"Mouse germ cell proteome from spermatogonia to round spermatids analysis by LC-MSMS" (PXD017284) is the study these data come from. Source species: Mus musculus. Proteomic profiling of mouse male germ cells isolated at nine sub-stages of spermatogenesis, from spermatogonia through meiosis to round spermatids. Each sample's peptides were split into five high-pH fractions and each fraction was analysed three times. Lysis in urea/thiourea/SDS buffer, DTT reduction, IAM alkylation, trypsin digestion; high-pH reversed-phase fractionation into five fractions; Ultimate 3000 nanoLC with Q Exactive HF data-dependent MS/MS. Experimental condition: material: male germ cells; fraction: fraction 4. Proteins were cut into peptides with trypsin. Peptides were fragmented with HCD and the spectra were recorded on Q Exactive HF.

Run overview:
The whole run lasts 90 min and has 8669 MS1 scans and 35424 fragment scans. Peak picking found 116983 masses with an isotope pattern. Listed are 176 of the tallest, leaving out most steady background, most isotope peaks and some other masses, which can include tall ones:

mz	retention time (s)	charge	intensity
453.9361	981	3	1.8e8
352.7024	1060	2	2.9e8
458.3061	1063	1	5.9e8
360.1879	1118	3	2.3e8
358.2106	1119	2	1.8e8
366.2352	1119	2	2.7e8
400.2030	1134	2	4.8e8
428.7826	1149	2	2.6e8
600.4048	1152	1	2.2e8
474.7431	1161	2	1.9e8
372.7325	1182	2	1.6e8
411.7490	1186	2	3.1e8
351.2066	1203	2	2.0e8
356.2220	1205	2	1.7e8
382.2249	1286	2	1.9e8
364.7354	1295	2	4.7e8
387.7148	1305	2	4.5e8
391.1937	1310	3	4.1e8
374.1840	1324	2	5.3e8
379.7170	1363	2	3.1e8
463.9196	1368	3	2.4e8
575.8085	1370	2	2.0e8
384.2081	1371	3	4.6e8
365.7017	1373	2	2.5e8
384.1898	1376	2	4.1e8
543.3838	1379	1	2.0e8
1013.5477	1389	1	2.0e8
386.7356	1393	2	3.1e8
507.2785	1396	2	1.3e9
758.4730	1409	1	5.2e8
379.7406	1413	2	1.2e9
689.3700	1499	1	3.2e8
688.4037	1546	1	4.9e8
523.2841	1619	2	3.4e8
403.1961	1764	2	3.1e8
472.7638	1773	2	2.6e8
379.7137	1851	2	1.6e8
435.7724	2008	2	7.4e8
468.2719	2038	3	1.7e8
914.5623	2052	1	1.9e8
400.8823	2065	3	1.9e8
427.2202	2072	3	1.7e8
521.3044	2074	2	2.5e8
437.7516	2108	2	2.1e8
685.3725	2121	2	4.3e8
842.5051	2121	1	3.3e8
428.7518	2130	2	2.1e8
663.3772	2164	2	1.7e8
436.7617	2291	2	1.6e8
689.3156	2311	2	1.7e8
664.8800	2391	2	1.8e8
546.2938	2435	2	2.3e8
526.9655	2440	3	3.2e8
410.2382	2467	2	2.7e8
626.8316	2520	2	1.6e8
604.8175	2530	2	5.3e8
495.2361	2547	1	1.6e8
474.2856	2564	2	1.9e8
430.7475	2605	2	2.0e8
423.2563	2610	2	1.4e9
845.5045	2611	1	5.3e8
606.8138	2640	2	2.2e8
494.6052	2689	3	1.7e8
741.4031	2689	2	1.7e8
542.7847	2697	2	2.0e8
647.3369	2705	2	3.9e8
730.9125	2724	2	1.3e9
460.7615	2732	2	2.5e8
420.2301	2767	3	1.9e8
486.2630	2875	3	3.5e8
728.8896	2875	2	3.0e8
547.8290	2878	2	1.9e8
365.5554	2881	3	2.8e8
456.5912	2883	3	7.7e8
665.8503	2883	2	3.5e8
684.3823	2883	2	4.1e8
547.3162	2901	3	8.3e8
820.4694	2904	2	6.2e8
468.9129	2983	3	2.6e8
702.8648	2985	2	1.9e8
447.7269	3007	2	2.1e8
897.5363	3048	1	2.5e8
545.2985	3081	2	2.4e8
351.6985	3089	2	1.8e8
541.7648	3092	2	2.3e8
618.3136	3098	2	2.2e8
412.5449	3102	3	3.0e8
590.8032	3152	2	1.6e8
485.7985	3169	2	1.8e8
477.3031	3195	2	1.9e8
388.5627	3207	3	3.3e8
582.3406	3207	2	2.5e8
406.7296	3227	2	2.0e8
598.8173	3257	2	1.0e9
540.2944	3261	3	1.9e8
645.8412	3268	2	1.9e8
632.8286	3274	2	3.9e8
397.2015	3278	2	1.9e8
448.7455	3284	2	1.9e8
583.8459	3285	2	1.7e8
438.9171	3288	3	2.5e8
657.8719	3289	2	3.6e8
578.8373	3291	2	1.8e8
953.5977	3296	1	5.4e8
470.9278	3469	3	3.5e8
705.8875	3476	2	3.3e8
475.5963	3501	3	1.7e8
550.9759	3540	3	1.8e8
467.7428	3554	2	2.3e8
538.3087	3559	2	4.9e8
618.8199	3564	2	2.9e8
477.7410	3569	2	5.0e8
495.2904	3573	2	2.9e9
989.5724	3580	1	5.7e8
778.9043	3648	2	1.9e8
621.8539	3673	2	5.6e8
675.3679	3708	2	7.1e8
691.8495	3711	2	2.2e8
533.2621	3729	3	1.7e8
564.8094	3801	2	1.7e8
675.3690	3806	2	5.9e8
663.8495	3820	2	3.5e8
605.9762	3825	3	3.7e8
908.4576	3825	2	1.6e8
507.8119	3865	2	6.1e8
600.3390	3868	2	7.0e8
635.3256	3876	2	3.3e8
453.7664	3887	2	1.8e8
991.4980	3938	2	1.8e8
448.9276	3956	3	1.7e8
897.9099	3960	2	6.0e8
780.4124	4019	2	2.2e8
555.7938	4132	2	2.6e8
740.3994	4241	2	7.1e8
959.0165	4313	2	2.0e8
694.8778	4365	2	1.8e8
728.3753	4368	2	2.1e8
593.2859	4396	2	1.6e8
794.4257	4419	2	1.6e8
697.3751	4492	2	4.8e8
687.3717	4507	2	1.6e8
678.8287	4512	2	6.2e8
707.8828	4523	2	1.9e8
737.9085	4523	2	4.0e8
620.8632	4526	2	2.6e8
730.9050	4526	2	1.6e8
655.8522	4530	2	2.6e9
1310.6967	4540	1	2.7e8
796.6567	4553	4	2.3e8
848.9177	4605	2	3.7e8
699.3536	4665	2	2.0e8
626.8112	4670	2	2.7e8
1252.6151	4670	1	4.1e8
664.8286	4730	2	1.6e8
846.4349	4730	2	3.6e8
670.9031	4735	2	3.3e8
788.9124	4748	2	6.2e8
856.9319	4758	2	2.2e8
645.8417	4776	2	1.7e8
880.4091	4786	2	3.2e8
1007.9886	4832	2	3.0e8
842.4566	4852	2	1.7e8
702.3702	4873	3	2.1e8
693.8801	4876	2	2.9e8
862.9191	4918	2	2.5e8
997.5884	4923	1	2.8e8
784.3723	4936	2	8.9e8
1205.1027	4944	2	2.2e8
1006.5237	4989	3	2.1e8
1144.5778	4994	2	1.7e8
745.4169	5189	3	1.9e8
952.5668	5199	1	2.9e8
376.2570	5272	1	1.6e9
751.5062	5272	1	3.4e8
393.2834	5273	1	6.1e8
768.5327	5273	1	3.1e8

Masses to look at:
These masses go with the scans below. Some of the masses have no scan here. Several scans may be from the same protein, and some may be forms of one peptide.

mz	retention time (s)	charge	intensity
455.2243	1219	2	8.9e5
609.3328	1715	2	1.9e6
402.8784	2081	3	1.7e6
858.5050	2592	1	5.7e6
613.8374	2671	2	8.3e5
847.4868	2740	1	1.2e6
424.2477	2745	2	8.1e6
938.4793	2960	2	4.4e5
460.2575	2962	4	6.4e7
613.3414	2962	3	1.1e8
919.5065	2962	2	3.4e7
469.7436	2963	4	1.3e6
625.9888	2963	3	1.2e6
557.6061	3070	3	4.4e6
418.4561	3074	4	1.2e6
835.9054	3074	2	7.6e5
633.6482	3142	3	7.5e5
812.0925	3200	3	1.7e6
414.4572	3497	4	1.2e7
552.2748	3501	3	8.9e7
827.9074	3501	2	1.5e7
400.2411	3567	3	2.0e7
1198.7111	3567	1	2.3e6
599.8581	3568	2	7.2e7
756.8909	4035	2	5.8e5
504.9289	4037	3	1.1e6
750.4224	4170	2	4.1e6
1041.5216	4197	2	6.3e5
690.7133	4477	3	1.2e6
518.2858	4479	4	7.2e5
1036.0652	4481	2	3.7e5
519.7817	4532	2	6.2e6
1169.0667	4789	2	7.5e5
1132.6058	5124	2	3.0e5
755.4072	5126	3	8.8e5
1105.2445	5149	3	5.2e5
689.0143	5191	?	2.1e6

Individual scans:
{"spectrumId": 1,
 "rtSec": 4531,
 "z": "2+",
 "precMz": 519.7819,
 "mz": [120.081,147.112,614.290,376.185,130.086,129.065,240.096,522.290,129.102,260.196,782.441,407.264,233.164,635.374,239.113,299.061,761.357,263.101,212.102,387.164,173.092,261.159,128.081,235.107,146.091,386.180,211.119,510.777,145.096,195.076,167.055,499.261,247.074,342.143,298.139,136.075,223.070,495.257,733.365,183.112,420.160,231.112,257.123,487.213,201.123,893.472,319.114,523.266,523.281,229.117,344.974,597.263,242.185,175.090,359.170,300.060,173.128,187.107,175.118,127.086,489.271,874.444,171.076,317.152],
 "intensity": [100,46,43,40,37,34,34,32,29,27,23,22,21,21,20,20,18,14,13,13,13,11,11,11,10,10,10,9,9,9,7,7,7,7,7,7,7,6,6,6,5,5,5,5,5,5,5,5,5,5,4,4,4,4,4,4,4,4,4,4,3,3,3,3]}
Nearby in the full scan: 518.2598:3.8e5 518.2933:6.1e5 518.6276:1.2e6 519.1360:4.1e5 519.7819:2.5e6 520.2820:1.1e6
Assigned peaks: 147.112 -> y1; 260.196 -> y2; 407.264 -> y3; 522.290 -> y4; 635.374 -> y5; 782.441 -> y6; 257.123 -> b2; 129.102 -> y1-H2O; 130.086 -> y1-NH3; 242.185 -> y2-H2O; 893.472 -> y7-NH3; 239.113 -> b2-H2O; 240.096 -> b2-NH3; 386.180 -> b3-H2O; 387.164 -> b3-NH3; 499.261 -> b4-H2O; 614.290 -> b5-H2O; 761.357 -> b6-H2O; 874.444 -> b7-H2O; 510.777 -> precursor-H2O²⁺; 201.123 -> int. LD-CO; 229.117 -> int. LD; 233.164 -> int. FL-CO; 235.107 -> int. DF-CO; 261.159 -> int. FL; 263.101 -> int. DF; 376.185 -> int. FLD; 489.271 -> int. LDFL; 120.081 -> imm. F
Candidate sequences:
1. QQFLDFLK: 0.99

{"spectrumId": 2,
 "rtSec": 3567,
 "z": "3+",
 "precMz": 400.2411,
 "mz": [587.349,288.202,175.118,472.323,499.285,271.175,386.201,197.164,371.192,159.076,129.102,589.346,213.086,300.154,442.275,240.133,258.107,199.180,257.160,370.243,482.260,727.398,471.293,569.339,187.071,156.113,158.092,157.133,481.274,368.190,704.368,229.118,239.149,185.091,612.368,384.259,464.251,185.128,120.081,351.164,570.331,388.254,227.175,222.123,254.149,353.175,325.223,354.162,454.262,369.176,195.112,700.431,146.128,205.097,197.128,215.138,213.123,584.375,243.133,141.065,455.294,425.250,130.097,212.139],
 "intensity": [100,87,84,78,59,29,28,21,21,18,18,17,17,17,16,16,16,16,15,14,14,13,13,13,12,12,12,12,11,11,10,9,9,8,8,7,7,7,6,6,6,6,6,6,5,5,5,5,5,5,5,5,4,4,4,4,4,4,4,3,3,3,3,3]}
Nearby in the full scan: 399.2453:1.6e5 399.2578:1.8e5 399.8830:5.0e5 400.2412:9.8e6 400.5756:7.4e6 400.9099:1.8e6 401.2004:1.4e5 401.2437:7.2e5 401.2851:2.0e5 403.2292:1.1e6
Assigned peaks: 175.118 -> y1; 288.202 -> y2; 472.323 -> y4; 587.349 -> y5; 700.431 -> y6; 257.160 -> b2; 386.201 -> b3; 499.285 -> b4; 612.368 -> b5; 727.398 -> b6; 158.092 -> y1-NH3; 271.175 -> y2-NH3; 384.259 -> y3-NH3; 455.294 -> y4-NH3; 569.339 -> y5-H2O; 239.149 -> b2-H2O; 240.133 -> b2-NH3; 120.081 -> b2-H2O²⁺; 368.190 -> b3-H2O; 369.176 -> b3-NH3; 185.091 -> b3-NH3²⁺; 481.274 -> b4-H2O; 482.260 -> b4-NH3; 471.293 -> a4; 584.375 -> a5; 157.133 -> int. AL-CO; 159.076 -> int. DA-CO; 185.128 -> int. AL; 187.071 -> int. DA; 199.180 -> int. LL-CO; 215.138 -> int. EL-CO; 227.175 -> int. LL; 229.118 -> int. LD; 243.133 -> int. EL; 258.107 -> int. QE; 300.154 -> int. LDA; 371.192 -> int. QEL
Candidate sequences:
1. KQELLDALIR: 0.99

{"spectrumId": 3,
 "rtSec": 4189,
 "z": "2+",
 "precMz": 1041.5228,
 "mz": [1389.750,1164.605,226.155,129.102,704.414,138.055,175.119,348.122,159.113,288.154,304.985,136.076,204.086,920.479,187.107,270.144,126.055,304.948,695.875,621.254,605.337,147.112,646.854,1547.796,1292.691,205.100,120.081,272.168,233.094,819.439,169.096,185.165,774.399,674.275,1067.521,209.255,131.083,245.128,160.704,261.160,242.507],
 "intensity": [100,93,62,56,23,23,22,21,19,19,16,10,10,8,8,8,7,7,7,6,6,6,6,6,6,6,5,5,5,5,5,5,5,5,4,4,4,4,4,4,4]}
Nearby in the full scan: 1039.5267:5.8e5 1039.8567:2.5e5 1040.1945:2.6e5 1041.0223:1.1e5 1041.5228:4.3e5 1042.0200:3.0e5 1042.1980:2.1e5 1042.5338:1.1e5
Assigned peaks: 175.119 -> y1; 605.337 -> y5; 704.414 -> y6; 819.439 -> y7; 920.479 -> y8; 1164.605 -> y10; 1292.691 -> y11; 646.854 -> y11²⁺; 1389.750 -> y12; 1547.796 -> y14; 187.107 -> b2; 288.154 -> b3; 621.254 -> b6; 169.096 -> b2-H2O; 270.144 -> b3-H2O; 674.275 -> b7-H2O; 159.113 -> a2; 205.100 -> int. TM-CO; 226.155 -> int. PK; 233.094 -> int. TM; 245.128 -> int. PF; 348.122 -> int. TMD; 120.081 -> imm. F
Candidate sequences:
1. SVTMDSAPKPFTDVSIVMR with an M+1 precursor: 0.99

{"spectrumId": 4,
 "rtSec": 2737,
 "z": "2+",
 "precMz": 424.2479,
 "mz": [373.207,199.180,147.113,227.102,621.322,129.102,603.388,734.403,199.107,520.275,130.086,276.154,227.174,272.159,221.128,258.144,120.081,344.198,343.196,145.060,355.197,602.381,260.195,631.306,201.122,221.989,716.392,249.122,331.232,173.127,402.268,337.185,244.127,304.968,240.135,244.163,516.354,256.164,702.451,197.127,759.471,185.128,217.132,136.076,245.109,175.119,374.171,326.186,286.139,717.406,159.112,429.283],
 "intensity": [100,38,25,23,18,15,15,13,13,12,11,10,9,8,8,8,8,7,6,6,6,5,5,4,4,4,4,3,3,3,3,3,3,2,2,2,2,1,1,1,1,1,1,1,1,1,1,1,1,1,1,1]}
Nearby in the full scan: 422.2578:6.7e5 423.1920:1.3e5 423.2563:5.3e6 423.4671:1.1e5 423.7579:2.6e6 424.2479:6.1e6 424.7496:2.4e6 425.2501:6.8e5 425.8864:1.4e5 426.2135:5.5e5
Assigned peaks: 147.113 -> y1; 276.154 -> y2; 373.207 -> y3; 520.275 -> y4; 621.322 -> y5; 734.403 -> y6; 227.174 -> b2; 129.102 -> y1-H2O; 130.086 -> y1-NH3; 258.144 -> y2-H2O; 355.197 -> y3-H2O; 716.392 -> y6-H2O; 199.180 -> a2; 199.107 -> int. PE-CO; 221.128 -> int. TF-CO; 227.102 -> int. PE; 249.122 -> int. TF; 374.171 -> int. FPE; 120.081 -> imm. F
Candidate sequences:
1. ILTFPEK: 0.99
Likely interfering peptide: SGVSLAALK/2 at m/z 423.26, with 145.060 -> b2; 244.127 -> b3; 260.195 -> y2; 331.232 -> y3; 402.268 -> y4; 602.381 -> y6

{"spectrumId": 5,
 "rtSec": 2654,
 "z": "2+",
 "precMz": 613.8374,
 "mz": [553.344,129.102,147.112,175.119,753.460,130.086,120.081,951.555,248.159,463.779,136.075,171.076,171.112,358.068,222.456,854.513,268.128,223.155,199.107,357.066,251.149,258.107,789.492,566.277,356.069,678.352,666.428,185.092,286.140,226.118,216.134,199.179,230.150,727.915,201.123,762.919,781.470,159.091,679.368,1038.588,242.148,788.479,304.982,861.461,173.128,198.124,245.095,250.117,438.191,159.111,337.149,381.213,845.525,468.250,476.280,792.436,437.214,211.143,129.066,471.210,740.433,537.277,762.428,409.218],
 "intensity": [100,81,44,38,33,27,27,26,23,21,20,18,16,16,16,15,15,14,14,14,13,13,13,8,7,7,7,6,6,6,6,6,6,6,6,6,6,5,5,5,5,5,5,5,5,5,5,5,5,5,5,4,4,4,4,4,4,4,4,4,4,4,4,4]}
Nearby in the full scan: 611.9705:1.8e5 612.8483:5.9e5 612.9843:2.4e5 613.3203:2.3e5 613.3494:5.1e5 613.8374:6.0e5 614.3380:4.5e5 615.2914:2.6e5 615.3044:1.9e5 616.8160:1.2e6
Assigned peaks: 175.119 -> y1; 553.344 -> y5; 666.428 -> y6; 753.460 -> y7; 854.513 -> y8; 951.555 -> y9; 476.280 -> y9²⁺; 1038.588 -> y10; 171.076 -> b2-H2O; 258.107 -> b3-H2O; 268.128 -> int. SPT-H2O; 286.140 -> int. SPT
Candidate sequences:
1. TSSPTSLPPLAR: 0.99

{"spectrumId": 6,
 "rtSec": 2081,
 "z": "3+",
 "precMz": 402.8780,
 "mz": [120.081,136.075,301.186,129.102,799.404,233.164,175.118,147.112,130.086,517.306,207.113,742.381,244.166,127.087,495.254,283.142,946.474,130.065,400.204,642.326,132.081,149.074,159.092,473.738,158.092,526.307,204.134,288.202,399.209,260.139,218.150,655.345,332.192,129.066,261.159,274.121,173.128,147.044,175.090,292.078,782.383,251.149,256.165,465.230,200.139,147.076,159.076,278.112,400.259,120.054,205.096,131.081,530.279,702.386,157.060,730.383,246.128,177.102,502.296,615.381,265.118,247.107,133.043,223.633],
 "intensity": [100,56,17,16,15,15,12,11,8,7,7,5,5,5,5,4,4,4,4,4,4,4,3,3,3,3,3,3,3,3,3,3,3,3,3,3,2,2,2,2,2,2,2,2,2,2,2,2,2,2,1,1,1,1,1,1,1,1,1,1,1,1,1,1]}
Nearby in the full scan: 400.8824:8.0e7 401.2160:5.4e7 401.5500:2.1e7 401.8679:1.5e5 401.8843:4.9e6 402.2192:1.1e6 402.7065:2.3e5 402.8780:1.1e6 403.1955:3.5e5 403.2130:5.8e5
Assigned peaks: 147.112 -> y1; 218.150 -> y2; 332.192 -> y4; 946.474 -> y9; 473.738 -> y9²⁺; 530.279 -> y10²⁺; 261.159 -> b2; 526.307 -> b4; 655.345 -> b5; 495.254 -> b9²⁺; 129.102 -> y1-H2O; 130.086 -> y1-NH3; 200.139 -> y2-H2O; 465.230 -> y9-NH3²⁺; 233.164 -> a2; 129.066 -> int. GA; 278.112 -> int. YGG; 120.081 -> imm. F; 136.075 -> imm. Y
Candidate sequences:
1. FLKHQ[Deamidated]YGGGAK: 0.95

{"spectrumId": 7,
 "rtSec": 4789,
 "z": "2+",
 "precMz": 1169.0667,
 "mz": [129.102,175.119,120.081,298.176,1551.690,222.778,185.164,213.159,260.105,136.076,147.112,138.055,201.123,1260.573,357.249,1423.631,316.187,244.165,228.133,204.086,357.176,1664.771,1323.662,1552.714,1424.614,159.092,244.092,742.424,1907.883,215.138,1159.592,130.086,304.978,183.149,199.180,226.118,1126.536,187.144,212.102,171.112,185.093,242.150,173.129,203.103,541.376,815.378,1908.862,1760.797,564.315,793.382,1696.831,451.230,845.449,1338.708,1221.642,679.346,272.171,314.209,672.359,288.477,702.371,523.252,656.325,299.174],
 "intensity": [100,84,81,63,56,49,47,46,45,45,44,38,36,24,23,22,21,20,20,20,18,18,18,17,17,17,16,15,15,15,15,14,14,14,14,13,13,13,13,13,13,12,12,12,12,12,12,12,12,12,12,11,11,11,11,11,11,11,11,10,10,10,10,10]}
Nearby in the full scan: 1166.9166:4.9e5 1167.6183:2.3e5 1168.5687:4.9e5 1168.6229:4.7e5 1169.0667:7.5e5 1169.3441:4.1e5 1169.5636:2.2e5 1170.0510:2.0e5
Assigned peaks: 175.119 -> y1; 815.378 -> y7; 1260.573 -> y11; 1423.631 -> y12; 1551.690 -> y13; 1664.771 -> y14; 1907.883 -> y16; 203.103 -> b2; 316.187 -> b3; 672.359 -> b6; 185.093 -> b2-H2O; 298.176 -> b3-H2O; 1159.592 -> b10-H2O; 357.176 -> int. INE; 136.076 -> imm. Y
Candidate sequences:
1. TTIINEIQYTMVNHGMSIDR with an M+1 precursor: 0.90

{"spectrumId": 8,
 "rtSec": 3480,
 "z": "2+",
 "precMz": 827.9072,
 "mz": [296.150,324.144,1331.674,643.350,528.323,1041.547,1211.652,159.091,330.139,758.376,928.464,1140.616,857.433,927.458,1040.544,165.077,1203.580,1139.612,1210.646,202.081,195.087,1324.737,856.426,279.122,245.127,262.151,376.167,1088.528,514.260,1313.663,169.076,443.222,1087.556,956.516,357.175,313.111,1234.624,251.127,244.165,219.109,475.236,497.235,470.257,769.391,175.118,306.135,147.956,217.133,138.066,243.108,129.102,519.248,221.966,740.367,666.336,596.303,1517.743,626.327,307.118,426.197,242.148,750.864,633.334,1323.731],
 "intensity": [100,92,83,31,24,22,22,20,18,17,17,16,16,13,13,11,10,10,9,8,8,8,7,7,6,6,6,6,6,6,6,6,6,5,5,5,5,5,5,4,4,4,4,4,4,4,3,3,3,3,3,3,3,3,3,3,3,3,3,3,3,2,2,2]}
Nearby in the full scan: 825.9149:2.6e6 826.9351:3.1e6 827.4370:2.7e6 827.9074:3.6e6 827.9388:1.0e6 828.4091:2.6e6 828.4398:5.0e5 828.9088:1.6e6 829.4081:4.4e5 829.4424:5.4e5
Assigned peaks: 244.165 -> y2; 528.323 -> y5; 643.350 -> y6; 758.376 -> y7; 956.516 -> y9; 1087.556 -> y10; 1234.624 -> y11; 1331.674 -> y12; 666.336 -> y12²⁺; 1517.743 -> y13; 324.144 -> b2; 129.102 -> y1-H2O; 626.327 -> y6-NH3; 740.367 -> y7-H2O; 1313.663 -> y12-H2O; 750.864 -> y13-NH3²⁺; 306.135 -> b2-H2O; 296.150 -> a2; 217.133 -> int. PF-CO; 245.127 -> int. PF; 376.167 -> int. PFM; 475.236 -> int. PFMV; 159.091 -> imm. W
Candidate sequences:
1. HWPFMVVN[Deamidated]DAGRPK: 0.99

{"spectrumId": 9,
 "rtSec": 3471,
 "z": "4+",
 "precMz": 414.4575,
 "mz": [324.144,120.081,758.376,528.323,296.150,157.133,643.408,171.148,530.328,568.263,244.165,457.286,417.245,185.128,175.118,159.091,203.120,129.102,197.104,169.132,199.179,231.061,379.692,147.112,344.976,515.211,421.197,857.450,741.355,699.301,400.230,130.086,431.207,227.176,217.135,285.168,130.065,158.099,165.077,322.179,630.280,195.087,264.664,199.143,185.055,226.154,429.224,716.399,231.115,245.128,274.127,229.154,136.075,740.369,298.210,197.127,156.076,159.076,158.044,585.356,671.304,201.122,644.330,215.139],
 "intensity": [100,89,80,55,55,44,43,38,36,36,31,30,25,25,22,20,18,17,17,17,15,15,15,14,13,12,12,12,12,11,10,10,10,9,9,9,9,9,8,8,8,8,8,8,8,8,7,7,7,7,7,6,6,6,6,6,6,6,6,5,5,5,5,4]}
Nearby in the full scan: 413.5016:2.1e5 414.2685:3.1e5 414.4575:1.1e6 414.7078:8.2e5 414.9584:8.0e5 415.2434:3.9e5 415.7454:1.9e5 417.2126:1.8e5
The same neutral mass as scan 8, at another charge and at about the same time. Shared peaks include scan 8's b2, y2, y5 and y7.
Assigned peaks: 147.112 -> y1; 244.165 -> y2; 457.286 -> y4; 528.323 -> y5; 264.664 -> y5²⁺; 322.179 -> y6²⁺; 758.376 -> y7; 379.692 -> y7²⁺; 857.450 -> y8; 429.224 -> y8²⁺; 324.144 -> b2; 421.197 -> b3; 568.263 -> b4; 699.301 -> b5; 129.102 -> y1-H2O; 130.086 -> y1-NH3; 226.154 -> y2-H2O; 740.369 -> y7-H2O; 741.355 -> y7-NH3; 296.150 -> a2; 671.304 -> a5; 171.148 -> int. VV-CO; 199.143 -> int. VV; 203.120 -> int. MV-CO; 217.135 -> int. PF-CO; 231.061 -> int. N[Deamidated]D; 231.115 -> int. MV; 245.128 -> int. PF; 285.168 -> int. AGR; 431.207 -> int. WPF; 120.081 -> imm. F; 159.091 -> imm. W
Candidate sequences:
1. HWPFMVVN[Deamidated]DAGRPK: 0.90

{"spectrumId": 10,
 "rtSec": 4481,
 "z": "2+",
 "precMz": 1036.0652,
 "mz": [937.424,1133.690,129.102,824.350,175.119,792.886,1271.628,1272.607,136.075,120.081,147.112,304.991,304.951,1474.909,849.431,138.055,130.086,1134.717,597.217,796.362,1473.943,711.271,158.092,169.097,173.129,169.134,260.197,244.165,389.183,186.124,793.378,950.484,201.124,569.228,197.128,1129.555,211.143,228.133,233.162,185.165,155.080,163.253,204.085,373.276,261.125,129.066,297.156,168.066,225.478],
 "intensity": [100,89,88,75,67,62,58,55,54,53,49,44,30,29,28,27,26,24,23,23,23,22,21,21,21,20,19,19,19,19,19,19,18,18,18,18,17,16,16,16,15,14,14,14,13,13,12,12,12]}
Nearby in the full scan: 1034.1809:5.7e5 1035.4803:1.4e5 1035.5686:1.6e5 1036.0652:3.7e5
Assigned peaks: 147.112 -> y1; 260.197 -> y2; 373.276 -> y3; 1133.690 -> y10; 1473.943 -> y14; 597.217 -> b5; 711.271 -> b7; 824.350 -> b8; 937.424 -> b9; 792.886 -> b15²⁺; 849.431 -> b16²⁺; 129.102 -> y1-H2O; 130.086 -> y1-NH3; 569.228 -> a5; 228.133 -> int. GGL
Candidate sequences:
1. DSEQHGGLIPVHSLNLLLK with an M+1 precursor: 0.90

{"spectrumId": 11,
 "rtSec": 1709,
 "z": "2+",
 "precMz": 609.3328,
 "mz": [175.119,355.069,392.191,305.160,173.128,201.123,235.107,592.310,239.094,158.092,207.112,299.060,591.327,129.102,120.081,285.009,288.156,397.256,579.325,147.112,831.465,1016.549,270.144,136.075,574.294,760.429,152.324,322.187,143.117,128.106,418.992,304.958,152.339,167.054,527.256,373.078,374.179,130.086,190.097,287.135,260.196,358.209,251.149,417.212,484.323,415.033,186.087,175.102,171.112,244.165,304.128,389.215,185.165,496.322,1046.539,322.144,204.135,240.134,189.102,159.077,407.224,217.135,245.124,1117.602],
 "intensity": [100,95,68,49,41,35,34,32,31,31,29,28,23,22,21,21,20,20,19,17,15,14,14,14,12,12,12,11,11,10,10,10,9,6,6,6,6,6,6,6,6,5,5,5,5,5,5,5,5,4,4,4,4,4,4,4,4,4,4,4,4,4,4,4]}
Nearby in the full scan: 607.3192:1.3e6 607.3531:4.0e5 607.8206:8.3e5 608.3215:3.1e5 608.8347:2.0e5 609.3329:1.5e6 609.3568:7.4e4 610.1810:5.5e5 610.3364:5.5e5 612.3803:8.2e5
Assigned peaks: 147.112 -> y1; 260.196 -> y2; 397.256 -> y3; 496.322 -> y4; 760.429 -> y6; 831.465 -> y7; 1016.549 -> y9; 1117.602 -> y10; 201.123 -> b2; 129.102 -> y1-H2O; 130.086 -> y1-NH3; 240.134 -> b3-H2O; 173.128 -> a2; 136.075 -> imm. Y
Candidate sequences:
1. VTGQATYVHLK with an M+1 precursor: 0.90

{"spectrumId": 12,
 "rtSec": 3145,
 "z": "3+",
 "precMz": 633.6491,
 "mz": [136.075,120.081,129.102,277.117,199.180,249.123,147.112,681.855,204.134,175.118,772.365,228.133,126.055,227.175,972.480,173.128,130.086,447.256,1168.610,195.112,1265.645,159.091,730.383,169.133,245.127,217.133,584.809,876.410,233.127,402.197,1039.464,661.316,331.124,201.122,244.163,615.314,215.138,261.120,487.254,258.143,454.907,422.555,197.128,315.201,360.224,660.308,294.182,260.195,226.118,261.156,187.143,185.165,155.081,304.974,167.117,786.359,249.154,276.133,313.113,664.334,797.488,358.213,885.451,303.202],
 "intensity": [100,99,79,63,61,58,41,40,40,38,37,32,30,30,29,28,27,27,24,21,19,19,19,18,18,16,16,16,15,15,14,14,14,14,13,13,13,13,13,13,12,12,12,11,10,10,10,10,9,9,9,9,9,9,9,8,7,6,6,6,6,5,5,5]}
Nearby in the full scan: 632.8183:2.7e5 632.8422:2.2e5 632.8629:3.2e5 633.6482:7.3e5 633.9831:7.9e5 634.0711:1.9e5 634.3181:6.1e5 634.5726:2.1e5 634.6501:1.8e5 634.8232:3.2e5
Assigned peaks: 175.118 -> y1; 772.365 -> y8; 885.451 -> y9; 972.480 -> y10; 1168.610 -> y12; 584.809 -> y12²⁺; 1265.645 -> y13; 681.855 -> y14²⁺; 730.383 -> y15²⁺; 277.117 -> b2; 249.123 -> a2; 258.143 -> int. SLG; 294.182 -> int. PPV; 120.081 -> imm. F; 136.075 -> imm. Y
Candidate sequences:
1. FEYPPPPVSLGSSSHAAR: 0.99

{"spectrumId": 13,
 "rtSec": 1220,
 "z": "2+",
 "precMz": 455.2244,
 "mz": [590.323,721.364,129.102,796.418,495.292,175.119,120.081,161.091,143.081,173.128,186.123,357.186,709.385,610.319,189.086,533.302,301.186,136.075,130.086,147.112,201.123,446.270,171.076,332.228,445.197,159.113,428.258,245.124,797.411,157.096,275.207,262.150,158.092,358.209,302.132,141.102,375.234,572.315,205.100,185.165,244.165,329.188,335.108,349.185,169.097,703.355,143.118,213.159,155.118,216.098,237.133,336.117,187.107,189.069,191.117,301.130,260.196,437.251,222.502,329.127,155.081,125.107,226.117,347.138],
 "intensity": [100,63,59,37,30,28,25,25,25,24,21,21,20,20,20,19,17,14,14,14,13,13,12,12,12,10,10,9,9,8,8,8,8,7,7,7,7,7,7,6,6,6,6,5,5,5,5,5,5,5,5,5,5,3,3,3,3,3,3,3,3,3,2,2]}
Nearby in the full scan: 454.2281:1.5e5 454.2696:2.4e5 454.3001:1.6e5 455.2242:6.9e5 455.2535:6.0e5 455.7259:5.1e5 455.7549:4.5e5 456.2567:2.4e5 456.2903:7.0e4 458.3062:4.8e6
Assigned peaks: 175.119 -> y1; 262.150 -> y2; 375.234 -> y3; 446.270 -> y4; 533.302 -> y5; 590.323 -> y6; 721.364 -> y7; 189.086 -> b2; 158.092 -> y1-NH3; 245.124 -> y2-NH3; 358.209 -> y3-NH3; 428.258 -> y4-H2O; 572.315 -> y6-H2O; 703.355 -> y7-H2O; 171.076 -> b2-H2O; 161.091 -> a2; 216.098 -> int. GSA; 347.138 -> int. MGSA
Candidate sequences:
1. STMGSAISR: 0.99

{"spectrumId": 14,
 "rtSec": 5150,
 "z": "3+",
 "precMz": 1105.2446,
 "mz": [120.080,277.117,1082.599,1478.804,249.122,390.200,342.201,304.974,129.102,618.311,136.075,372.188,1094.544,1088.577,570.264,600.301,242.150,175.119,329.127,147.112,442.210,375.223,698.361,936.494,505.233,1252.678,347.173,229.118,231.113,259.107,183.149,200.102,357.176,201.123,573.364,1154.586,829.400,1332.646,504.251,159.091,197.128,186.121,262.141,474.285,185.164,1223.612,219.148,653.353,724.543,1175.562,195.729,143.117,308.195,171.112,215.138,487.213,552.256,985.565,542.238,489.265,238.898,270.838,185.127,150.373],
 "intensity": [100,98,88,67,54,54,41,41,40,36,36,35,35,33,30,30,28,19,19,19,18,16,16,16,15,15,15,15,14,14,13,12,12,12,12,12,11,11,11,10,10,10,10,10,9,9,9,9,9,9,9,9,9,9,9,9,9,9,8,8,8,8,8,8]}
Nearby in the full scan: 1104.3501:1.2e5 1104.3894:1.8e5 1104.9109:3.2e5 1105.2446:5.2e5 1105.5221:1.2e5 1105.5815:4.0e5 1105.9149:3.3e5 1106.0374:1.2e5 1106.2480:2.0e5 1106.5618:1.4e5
Assigned peaks: 147.112 -> y1; 262.141 -> y2; 375.223 -> y3; 474.285 -> y4; 573.364 -> y5; 985.565 -> y9; 1082.599 -> y10; 1478.804 -> y14; 1088.577 -> y20²⁺; 277.117 -> b2; 390.200 -> b3; 618.311 -> b5; 129.102 -> y1-H2O; 259.107 -> b2-H2O; 372.188 -> b3-H2O; 600.301 -> b5-H2O; 249.122 -> a2; 143.117 -> int. GL-CO; 171.112 -> int. GL; 201.123 -> int. IS; 229.118 -> int. LD; 242.150 -> int. IQ; 308.195 -> int. LPP; 329.127 -> int. PAC[Carbamidomethyl]; 342.201 -> int. LLD; 357.176 -> int. DIQ; 442.210 -> int. PAC[Carbamidomethyl]I; 489.265 -> int. FLLD; 698.361 -> int. PAC[Carbamidomethyl]IQK; 120.080 -> imm. F
Candidate sequences:
1. EFLLDIQFMPAC[Carbamidomethyl]IQKPEGLPPISDVVLDK with an M+1 precursor: 0.90

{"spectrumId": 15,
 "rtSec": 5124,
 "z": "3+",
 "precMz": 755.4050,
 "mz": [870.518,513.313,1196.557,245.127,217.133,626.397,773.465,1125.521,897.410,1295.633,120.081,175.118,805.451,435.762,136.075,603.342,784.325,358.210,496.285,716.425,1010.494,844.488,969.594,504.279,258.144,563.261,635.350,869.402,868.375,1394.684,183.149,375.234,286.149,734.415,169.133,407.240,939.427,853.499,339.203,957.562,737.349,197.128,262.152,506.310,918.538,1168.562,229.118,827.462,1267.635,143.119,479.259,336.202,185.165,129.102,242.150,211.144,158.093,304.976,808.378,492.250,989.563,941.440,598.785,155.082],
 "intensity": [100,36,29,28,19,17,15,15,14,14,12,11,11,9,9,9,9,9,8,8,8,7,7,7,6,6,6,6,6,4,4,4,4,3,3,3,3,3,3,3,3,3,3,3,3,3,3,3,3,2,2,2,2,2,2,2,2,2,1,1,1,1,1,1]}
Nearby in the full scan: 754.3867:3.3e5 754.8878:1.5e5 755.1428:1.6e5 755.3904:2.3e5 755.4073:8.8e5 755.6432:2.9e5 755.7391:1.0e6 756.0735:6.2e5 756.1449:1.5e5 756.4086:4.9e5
Assigned peaks: 175.118 -> y1; 513.313 -> y4; 626.397 -> y5; 773.465 -> y6; 870.518 -> y7; 435.762 -> y7²⁺; 969.594 -> y8; 258.144 -> b3; 784.325 -> b7; 897.410 -> b8; 1010.494 -> b9; 1125.521 -> b10; 563.261 -> b10²⁺; 1196.557 -> b11; 598.785 -> b11²⁺; 1295.633 -> b12; 1394.684 -> b13; 158.093 -> y1-NH3; 286.149 -> y2-NH3; 496.285 -> y4-NH3; 853.499 -> y7-NH3; 1168.562 -> a11; 1267.635 -> a12; 169.133 -> int. VP-CO; 183.149 -> int. LP-CO; 197.128 -> int. VP; 211.144 -> int. LP; 217.133 -> int. PF-CO; 229.118 -> int. LD; 242.150 -> int. LQ; 245.127 -> int. PF; 339.203 -> int. PLQ; 358.210 -> int. PFL; 479.259 -> int. HLLD; 120.081 -> imm. F
Candidate sequences:
1. SGIMEEHLLDAVVPFLPLQR: 0.99

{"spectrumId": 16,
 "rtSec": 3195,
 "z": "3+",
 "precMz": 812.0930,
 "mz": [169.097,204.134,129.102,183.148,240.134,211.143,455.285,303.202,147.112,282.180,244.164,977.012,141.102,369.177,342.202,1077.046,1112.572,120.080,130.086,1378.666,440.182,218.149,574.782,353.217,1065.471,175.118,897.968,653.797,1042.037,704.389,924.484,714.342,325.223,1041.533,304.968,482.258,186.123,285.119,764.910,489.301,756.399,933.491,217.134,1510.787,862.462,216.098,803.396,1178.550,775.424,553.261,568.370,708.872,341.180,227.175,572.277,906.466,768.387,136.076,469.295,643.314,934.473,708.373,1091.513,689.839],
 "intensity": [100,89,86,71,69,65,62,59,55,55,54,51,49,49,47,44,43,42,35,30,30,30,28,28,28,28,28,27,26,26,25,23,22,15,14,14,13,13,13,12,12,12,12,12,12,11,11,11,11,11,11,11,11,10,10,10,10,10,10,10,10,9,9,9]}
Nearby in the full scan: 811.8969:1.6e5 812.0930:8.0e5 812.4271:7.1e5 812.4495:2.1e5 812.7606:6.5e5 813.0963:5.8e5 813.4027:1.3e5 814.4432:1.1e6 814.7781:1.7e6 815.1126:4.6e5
Assigned peaks: 147.112 -> y1; 204.134 -> y2; 303.202 -> y3; 489.301 -> y5; 704.389 -> y7; 775.424 -> y8; 906.466 -> y9; 1510.787 -> y15; 862.462 -> y17²⁺; 897.968 -> y18²⁺; 933.491 -> y19²⁺; 977.012 -> y20²⁺; 1041.533 -> y21²⁺; 1077.046 -> y22²⁺; 1112.572 -> y23²⁺; 211.143 -> b2; 282.180 -> b3; 353.217 -> b4; 482.258 -> b5; 768.387 -> b9; 924.484 -> b10; 708.373 -> b15²⁺; 764.910 -> b16²⁺; 129.102 -> y1-H2O; 130.086 -> y1-NH3; 186.123 -> y2-H2O; 756.399 -> b16-NH3²⁺; 183.148 -> a2; 325.223 -> a4; 141.102 -> int. PA-CO; 169.097 -> int. PA; 216.098 -> int. SQ; 240.134 -> int. PAA; 369.177 -> int. PAAE; 708.872 -> b15²⁺ M+1; 1042.037 -> y21²⁺ M+1
Candidate sequences:
1. LPAAESAAGRPPPAELMASQSVVGK: 0.99

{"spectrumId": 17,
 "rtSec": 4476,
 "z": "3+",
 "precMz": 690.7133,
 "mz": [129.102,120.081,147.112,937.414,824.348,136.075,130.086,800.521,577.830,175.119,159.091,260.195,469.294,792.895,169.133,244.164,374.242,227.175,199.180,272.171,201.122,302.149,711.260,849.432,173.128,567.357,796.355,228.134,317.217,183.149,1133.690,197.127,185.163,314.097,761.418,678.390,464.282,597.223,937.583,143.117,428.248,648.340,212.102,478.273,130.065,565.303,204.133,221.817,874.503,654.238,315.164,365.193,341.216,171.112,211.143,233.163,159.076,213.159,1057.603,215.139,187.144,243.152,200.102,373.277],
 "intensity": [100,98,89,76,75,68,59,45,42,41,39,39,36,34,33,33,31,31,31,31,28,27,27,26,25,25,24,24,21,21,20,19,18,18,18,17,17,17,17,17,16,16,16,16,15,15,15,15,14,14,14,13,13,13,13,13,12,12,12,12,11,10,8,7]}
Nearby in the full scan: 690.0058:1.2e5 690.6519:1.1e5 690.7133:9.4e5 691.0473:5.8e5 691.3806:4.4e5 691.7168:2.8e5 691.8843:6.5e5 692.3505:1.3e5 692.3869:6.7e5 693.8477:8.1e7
Assigned peaks: 147.112 -> y1; 260.195 -> y2; 373.277 -> y3; 187.144 -> y3²⁺; 800.521 -> y7; 937.583 -> y8; 469.294 -> y8²⁺; 1133.690 -> y10; 567.357 -> y10²⁺; 597.223 -> b5; 654.238 -> b6; 711.260 -> b7; 824.348 -> b8; 792.895 -> b15²⁺; 849.432 -> b16²⁺; 129.102 -> y1-H2O; 130.086 -> y1-NH3; 314.097 -> b3-H2O; 796.355 -> a8; 228.134 -> int. GGL; 315.164 -> int. SLN; 341.216 -> int. LNL; 365.193 -> int. HGGL; 428.248 -> int. SLNL; 648.340 -> int. PVHSLN
Candidate sequences:
1. DSEQHGGLIPVHSLNLLLK: 0.99

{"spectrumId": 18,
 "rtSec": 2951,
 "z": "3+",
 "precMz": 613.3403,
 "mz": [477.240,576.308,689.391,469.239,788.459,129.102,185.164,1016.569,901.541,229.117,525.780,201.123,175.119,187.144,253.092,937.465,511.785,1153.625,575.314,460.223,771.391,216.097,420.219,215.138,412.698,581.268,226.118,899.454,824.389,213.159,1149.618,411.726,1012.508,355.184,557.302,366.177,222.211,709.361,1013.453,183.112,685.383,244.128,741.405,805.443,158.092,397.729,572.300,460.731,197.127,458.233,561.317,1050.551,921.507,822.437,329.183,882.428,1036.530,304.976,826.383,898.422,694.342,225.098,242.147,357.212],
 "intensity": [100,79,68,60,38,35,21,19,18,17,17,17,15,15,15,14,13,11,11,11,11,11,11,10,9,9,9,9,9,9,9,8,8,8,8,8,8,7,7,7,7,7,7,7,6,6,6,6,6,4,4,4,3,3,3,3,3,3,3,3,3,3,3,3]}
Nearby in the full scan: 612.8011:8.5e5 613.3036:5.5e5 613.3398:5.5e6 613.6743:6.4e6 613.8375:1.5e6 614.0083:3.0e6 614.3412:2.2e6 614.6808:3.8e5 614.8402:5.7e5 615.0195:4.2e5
Assigned peaks: 175.119 -> y1; 420.219 -> y4; 477.240 -> y5; 576.308 -> y6; 689.391 -> y7; 788.459 -> y8; 901.541 -> y9; 1016.569 -> y10; 1153.625 -> y11; 741.405 -> y14²⁺; 805.443 -> y15²⁺; 229.117 -> b2; 357.212 -> b3; 572.300 -> b5; 685.383 -> b6; 822.437 -> b7; 411.726 -> b7²⁺; 937.465 -> b8; 469.239 -> b8²⁺; 1050.551 -> b9; 525.780 -> b9²⁺; 1149.618 -> b10; 575.314 -> b10²⁺; 158.092 -> y1-NH3; 201.123 -> a2; 185.164 -> int. IV-CO; 213.159 -> int. IV; 216.097 -> int. SQ; 225.098 -> int. HD-CO; 242.147 -> int. QI; 244.128 -> int. DK; 253.092 -> int. HD; 329.183 -> int. SQI; 366.177 -> int. IHD
Candidate sequences:
1. LDKSQIHDIVLVGGSTR: 0.99

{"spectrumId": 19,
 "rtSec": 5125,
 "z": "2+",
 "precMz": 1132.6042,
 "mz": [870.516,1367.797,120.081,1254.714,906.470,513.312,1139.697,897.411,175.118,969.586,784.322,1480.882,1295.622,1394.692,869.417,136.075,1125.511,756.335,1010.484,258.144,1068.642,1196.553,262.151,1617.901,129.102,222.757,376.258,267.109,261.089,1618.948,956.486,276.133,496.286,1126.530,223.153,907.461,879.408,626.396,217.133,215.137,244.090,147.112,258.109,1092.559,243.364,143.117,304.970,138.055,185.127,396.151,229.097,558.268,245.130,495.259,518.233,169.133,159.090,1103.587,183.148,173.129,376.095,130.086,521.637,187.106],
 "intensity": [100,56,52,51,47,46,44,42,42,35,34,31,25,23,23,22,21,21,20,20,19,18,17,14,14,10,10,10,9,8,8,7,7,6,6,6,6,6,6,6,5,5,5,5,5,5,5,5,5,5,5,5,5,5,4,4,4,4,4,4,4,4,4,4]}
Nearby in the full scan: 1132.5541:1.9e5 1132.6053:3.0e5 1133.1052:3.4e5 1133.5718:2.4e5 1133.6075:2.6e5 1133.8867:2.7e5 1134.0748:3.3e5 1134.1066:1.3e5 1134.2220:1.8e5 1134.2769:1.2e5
The same neutral mass as scan 15, in a different charge state and at about the same time. Shared peaks include that scan's b11, b12, b13, y1, y4, y5, y7 and y8.
Assigned peaks: 175.118 -> y1; 513.312 -> y4; 626.396 -> y5; 870.516 -> y7; 969.586 -> y8; 1068.642 -> y9; 1139.697 -> y10; 1254.714 -> y11; 1367.797 -> y12; 1480.882 -> y13; 258.144 -> b3; 784.322 -> b7; 897.411 -> b8; 1010.484 -> b9; 1125.511 -> b10; 1196.553 -> b11; 1295.622 -> b12; 1394.692 -> b13; 496.286 -> y4-NH3; 879.408 -> b8-H2O; 756.335 -> a7; 869.417 -> a8; 245.130 -> int. IM; 261.089 -> int. ME; 267.109 -> int. EH; 396.151 -> int. EEH; 120.081 -> imm. F
Candidate sequences:
1. SGIMEEHLLDAVVPFLPLQR: 0.99

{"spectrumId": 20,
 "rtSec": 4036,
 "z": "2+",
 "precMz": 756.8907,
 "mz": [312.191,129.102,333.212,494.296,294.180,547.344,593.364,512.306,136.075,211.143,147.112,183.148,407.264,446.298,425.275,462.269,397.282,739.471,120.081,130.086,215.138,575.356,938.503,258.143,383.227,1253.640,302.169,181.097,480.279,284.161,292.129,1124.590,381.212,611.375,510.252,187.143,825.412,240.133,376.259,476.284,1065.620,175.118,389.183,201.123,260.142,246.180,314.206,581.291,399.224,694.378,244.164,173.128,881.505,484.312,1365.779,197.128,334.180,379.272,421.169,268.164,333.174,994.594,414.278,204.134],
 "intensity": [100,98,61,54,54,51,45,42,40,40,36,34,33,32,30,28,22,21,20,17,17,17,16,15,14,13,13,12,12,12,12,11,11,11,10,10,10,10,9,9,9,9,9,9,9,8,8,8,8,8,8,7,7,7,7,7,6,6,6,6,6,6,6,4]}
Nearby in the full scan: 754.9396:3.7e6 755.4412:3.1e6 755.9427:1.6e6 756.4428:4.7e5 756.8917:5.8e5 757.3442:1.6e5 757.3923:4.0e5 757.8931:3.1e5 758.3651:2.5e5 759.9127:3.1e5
Assigned peaks: 147.112 -> y1; 510.252 -> y4; 581.291 -> y5; 694.378 -> y6; 825.412 -> y7; 938.503 -> y8; 1124.590 -> y10; 1253.640 -> y11; 260.142 -> b2; 389.183 -> b3; 129.102 -> y1-H2O; 130.086 -> y1-NH3; 258.143 -> y2-H2O; 120.081 -> imm. F
Candidate sequences:
1. MKESVLMLASFEK: 0.90

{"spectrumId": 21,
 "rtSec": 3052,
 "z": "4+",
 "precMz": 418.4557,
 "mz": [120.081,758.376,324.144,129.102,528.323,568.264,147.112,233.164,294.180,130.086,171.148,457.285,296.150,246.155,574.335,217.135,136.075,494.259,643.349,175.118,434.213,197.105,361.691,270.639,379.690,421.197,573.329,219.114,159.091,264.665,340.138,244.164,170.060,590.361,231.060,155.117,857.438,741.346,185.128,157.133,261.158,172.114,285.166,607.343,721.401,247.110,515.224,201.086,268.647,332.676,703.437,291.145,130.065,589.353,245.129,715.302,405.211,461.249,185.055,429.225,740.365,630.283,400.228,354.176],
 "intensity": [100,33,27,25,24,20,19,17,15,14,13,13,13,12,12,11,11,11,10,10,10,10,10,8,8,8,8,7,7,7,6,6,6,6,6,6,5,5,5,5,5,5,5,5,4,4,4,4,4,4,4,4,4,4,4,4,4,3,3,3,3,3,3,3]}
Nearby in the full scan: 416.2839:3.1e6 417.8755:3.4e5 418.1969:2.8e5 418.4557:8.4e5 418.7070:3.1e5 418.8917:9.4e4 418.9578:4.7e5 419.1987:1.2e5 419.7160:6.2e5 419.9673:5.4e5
Compared with scan 9, this peptide measures about 15.99 Da heavier. The peaks in common include that scan's y2, y4, y5, y5²⁺, y7, y7²⁺, y8 and y8²⁺. Moved by the same mass: that scan's b5 to 715.302.
Assigned peaks: 147.112 -> y1; 244.164 -> y2; 457.285 -> y4; 528.323 -> y5; 264.665 -> y5²⁺; 643.349 -> y6; 758.376 -> y7; 379.690 -> y7²⁺; 857.438 -> y8; 429.225 -> y8²⁺; 324.144 -> b2; 421.197 -> b3; 568.264 -> b4; 715.302 -> b5; 129.102 -> y1-H2O; 130.086 -> y1-NH3; 740.365 -> y7-H2O; 741.346 -> y7-NH3; 296.150 -> a2; 219.114 -> int. M[Oxidation]V-CO; 231.060 -> int. N[Deamidated]D; 245.129 -> int. PF; 247.110 -> int. M[Oxidation]V; 285.166 -> int. AGR; 120.081 -> imm. F; 159.091 -> imm. W
Candidate sequences:
1. HWPFM[Oxidation]VVN[Deamidated]DAGRPK: 0.90

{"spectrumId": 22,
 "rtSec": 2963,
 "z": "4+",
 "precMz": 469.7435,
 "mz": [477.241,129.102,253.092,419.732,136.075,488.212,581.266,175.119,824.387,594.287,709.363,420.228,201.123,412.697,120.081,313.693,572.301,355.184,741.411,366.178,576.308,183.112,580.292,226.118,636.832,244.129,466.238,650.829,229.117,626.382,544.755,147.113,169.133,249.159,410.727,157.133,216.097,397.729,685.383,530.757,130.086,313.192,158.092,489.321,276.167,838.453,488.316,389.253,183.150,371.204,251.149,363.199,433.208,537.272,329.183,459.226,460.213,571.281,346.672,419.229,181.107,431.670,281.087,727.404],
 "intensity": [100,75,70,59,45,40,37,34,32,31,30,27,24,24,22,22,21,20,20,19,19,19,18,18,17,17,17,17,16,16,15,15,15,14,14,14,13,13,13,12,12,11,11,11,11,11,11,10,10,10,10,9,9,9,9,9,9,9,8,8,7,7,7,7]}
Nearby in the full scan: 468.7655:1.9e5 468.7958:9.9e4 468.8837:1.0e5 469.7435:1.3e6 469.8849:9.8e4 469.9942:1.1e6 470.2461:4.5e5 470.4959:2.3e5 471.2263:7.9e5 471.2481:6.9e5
Relative to scan 18, this peptide measures about 37.95 Da heavier. The peaks in common include that scan's b2, b5, b6, y1, y5 and y6. Moved by the same mass, divided by the ion's charge: that scan's b8²⁺ to 488.212, b9²⁺ to 544.755, b10²⁺ to 594.287.
Assigned peaks: 175.119 -> y1; 276.167 -> y2; 363.199 -> y3; 477.241 -> y5; 576.308 -> y6; 229.117 -> b2; 572.301 -> b5; 685.383 -> b6; 488.212 -> b8²⁺; 544.755 -> b9²⁺; 594.287 -> b10²⁺; 650.829 -> b11²⁺; 158.092 -> y1-NH3; 459.226 -> y5-H2O; 460.213 -> y5-NH3; 201.123 -> a2; 329.183 -> int. SQI; 466.238 -> int. SQIH
Candidate sequences:
1. LDKSQIHDIVLVGGSTR with a calcium ion in place of two protons (+37.947 Da) (unlocalised): 0.90

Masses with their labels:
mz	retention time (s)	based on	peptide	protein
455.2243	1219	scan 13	STMGSAISR	Tpd52l2
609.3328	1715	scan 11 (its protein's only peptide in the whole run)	VTGQATYVHLK with an M+1 precursor	Cenpq (rests on one peptide)
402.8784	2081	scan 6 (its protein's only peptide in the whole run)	FLKHQ[Deamidated]YGGGAK	Mitochondrial pyruvate carrier (A0ABJ3HKL2) (rests on one peptide)
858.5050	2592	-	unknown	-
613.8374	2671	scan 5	TSSPTSLPPLAR	Eif4g3
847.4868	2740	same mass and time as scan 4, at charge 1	ILTFPEK	Polr3a
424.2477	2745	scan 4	ILTFPEK	Polr3a
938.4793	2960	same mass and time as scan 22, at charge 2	LDKSQIHDIVLVGGSTR + a calcium ion in place of two protons (+37.947 Da) (site open)	Hspa8
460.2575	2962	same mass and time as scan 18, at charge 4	LDKSQIHDIVLVGGSTR	Hspa8
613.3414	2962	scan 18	LDKSQIHDIVLVGGSTR	Hspa8
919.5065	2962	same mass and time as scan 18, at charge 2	LDKSQIHDIVLVGGSTR	Hspa8
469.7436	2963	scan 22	LDKSQIHDIVLVGGSTR, carrying a calcium ion in place of two protons (+37.947 Da) at an undetermined site	Hspa8
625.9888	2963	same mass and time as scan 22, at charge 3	LDKSQIHDIVLVGGSTR and a calcium ion in place of two protons (+37.947 Da), position not fixed by the fragments	Hspa8
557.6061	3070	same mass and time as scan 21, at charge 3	HWPFM[Oxidation]VVN[Deamidated]DAGRPK	Hspa8
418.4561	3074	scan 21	HWPFM[Oxidation]VVN[Deamidated]DAGRPK	Hspa8
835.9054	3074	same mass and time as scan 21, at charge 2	HWPFM[Oxidation]VVN[Deamidated]DAGRPK	Hspa8
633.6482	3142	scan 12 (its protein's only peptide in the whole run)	FEYPPPPVSLGSSSHAAR	Irf2bpl (rests on one peptide)
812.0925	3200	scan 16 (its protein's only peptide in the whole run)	LPAAESAAGRPPPAELMASQSVVGK	Prr27 (rests on one peptide)
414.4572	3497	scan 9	HWPFMVVN[Deamidated]DAGRPK	Hspa8
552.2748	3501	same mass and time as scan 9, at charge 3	HWPFMVVN[Deamidated]DAGRPK	Hspa8
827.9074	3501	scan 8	HWPFMVVN[Deamidated]DAGRPK	Hspa8
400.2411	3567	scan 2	KQELLDALIR	Xrcc6
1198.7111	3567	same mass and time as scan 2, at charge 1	KQELLDALIR	Xrcc6
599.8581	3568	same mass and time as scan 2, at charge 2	KQELLDALIR	Xrcc6
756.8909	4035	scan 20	MKESVLMLASFEK	Polr3a
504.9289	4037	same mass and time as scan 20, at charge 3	MKESVLMLASFEK	Polr3a
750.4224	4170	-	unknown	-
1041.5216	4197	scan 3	SVTMDSAPKPFTDVSIVMR with an M+1 precursor	Vps13a
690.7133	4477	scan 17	DSEQHGGLIPVHSLNLLLK	Vps13a
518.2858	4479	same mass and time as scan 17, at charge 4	DSEQHGGLIPVHSLNLLLK	Vps13a
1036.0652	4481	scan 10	DSEQHGGLIPVHSLNLLLK with an M+1 precursor	Vps13a
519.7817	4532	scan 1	QQFLDFLK	Polr3a
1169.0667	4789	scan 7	TTIINEIQYTMVNHGMSIDR with an M+1 precursor	Polr3a
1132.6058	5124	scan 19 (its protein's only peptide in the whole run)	SGIMEEHLLDAVVPFLPLQR	Tor2a (rests on one peptide)
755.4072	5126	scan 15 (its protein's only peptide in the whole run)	SGIMEEHLLDAVVPFLPLQR	Tor2a (rests on one peptide)
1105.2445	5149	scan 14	EFLLDIQFMPAC[Carbamidomethyl]IQKPEGLPPISDVVLDK with an M+1 precursor	Eif4g3
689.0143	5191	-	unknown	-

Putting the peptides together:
- Scans 1, 4, 7 and 20: 4 peptides of DNA-directed RNA polymerase subunit (Polr3a, B2RXC6). These scans cover residues 123-130, 389-395, 1265-1284 and 1311-1323 of its 1390 residues.
- Scans 3, 10 and 17: 2 peptides of Intermembrane lipid transfer protein VPS13A (Vps13a, Q5H8C4). These scans cover residues 2665-2683 and 2783-2801 of its 3166 residues.
- Scans 5 and 14: 2 peptides of Eukaryotic translation initiation factor 4 gamma 3 (Eif4g3, Q80XI3). These scans cover residues 265-276 and 622-650 of its 1579 residues.
- Scans 8, 9, 18, 21 and 22: 2 peptides of Heat shock cognate 71 kDa protein (Hspa8, P63017). These scans cover residues 89-102 and 326-342 of its 646 residues.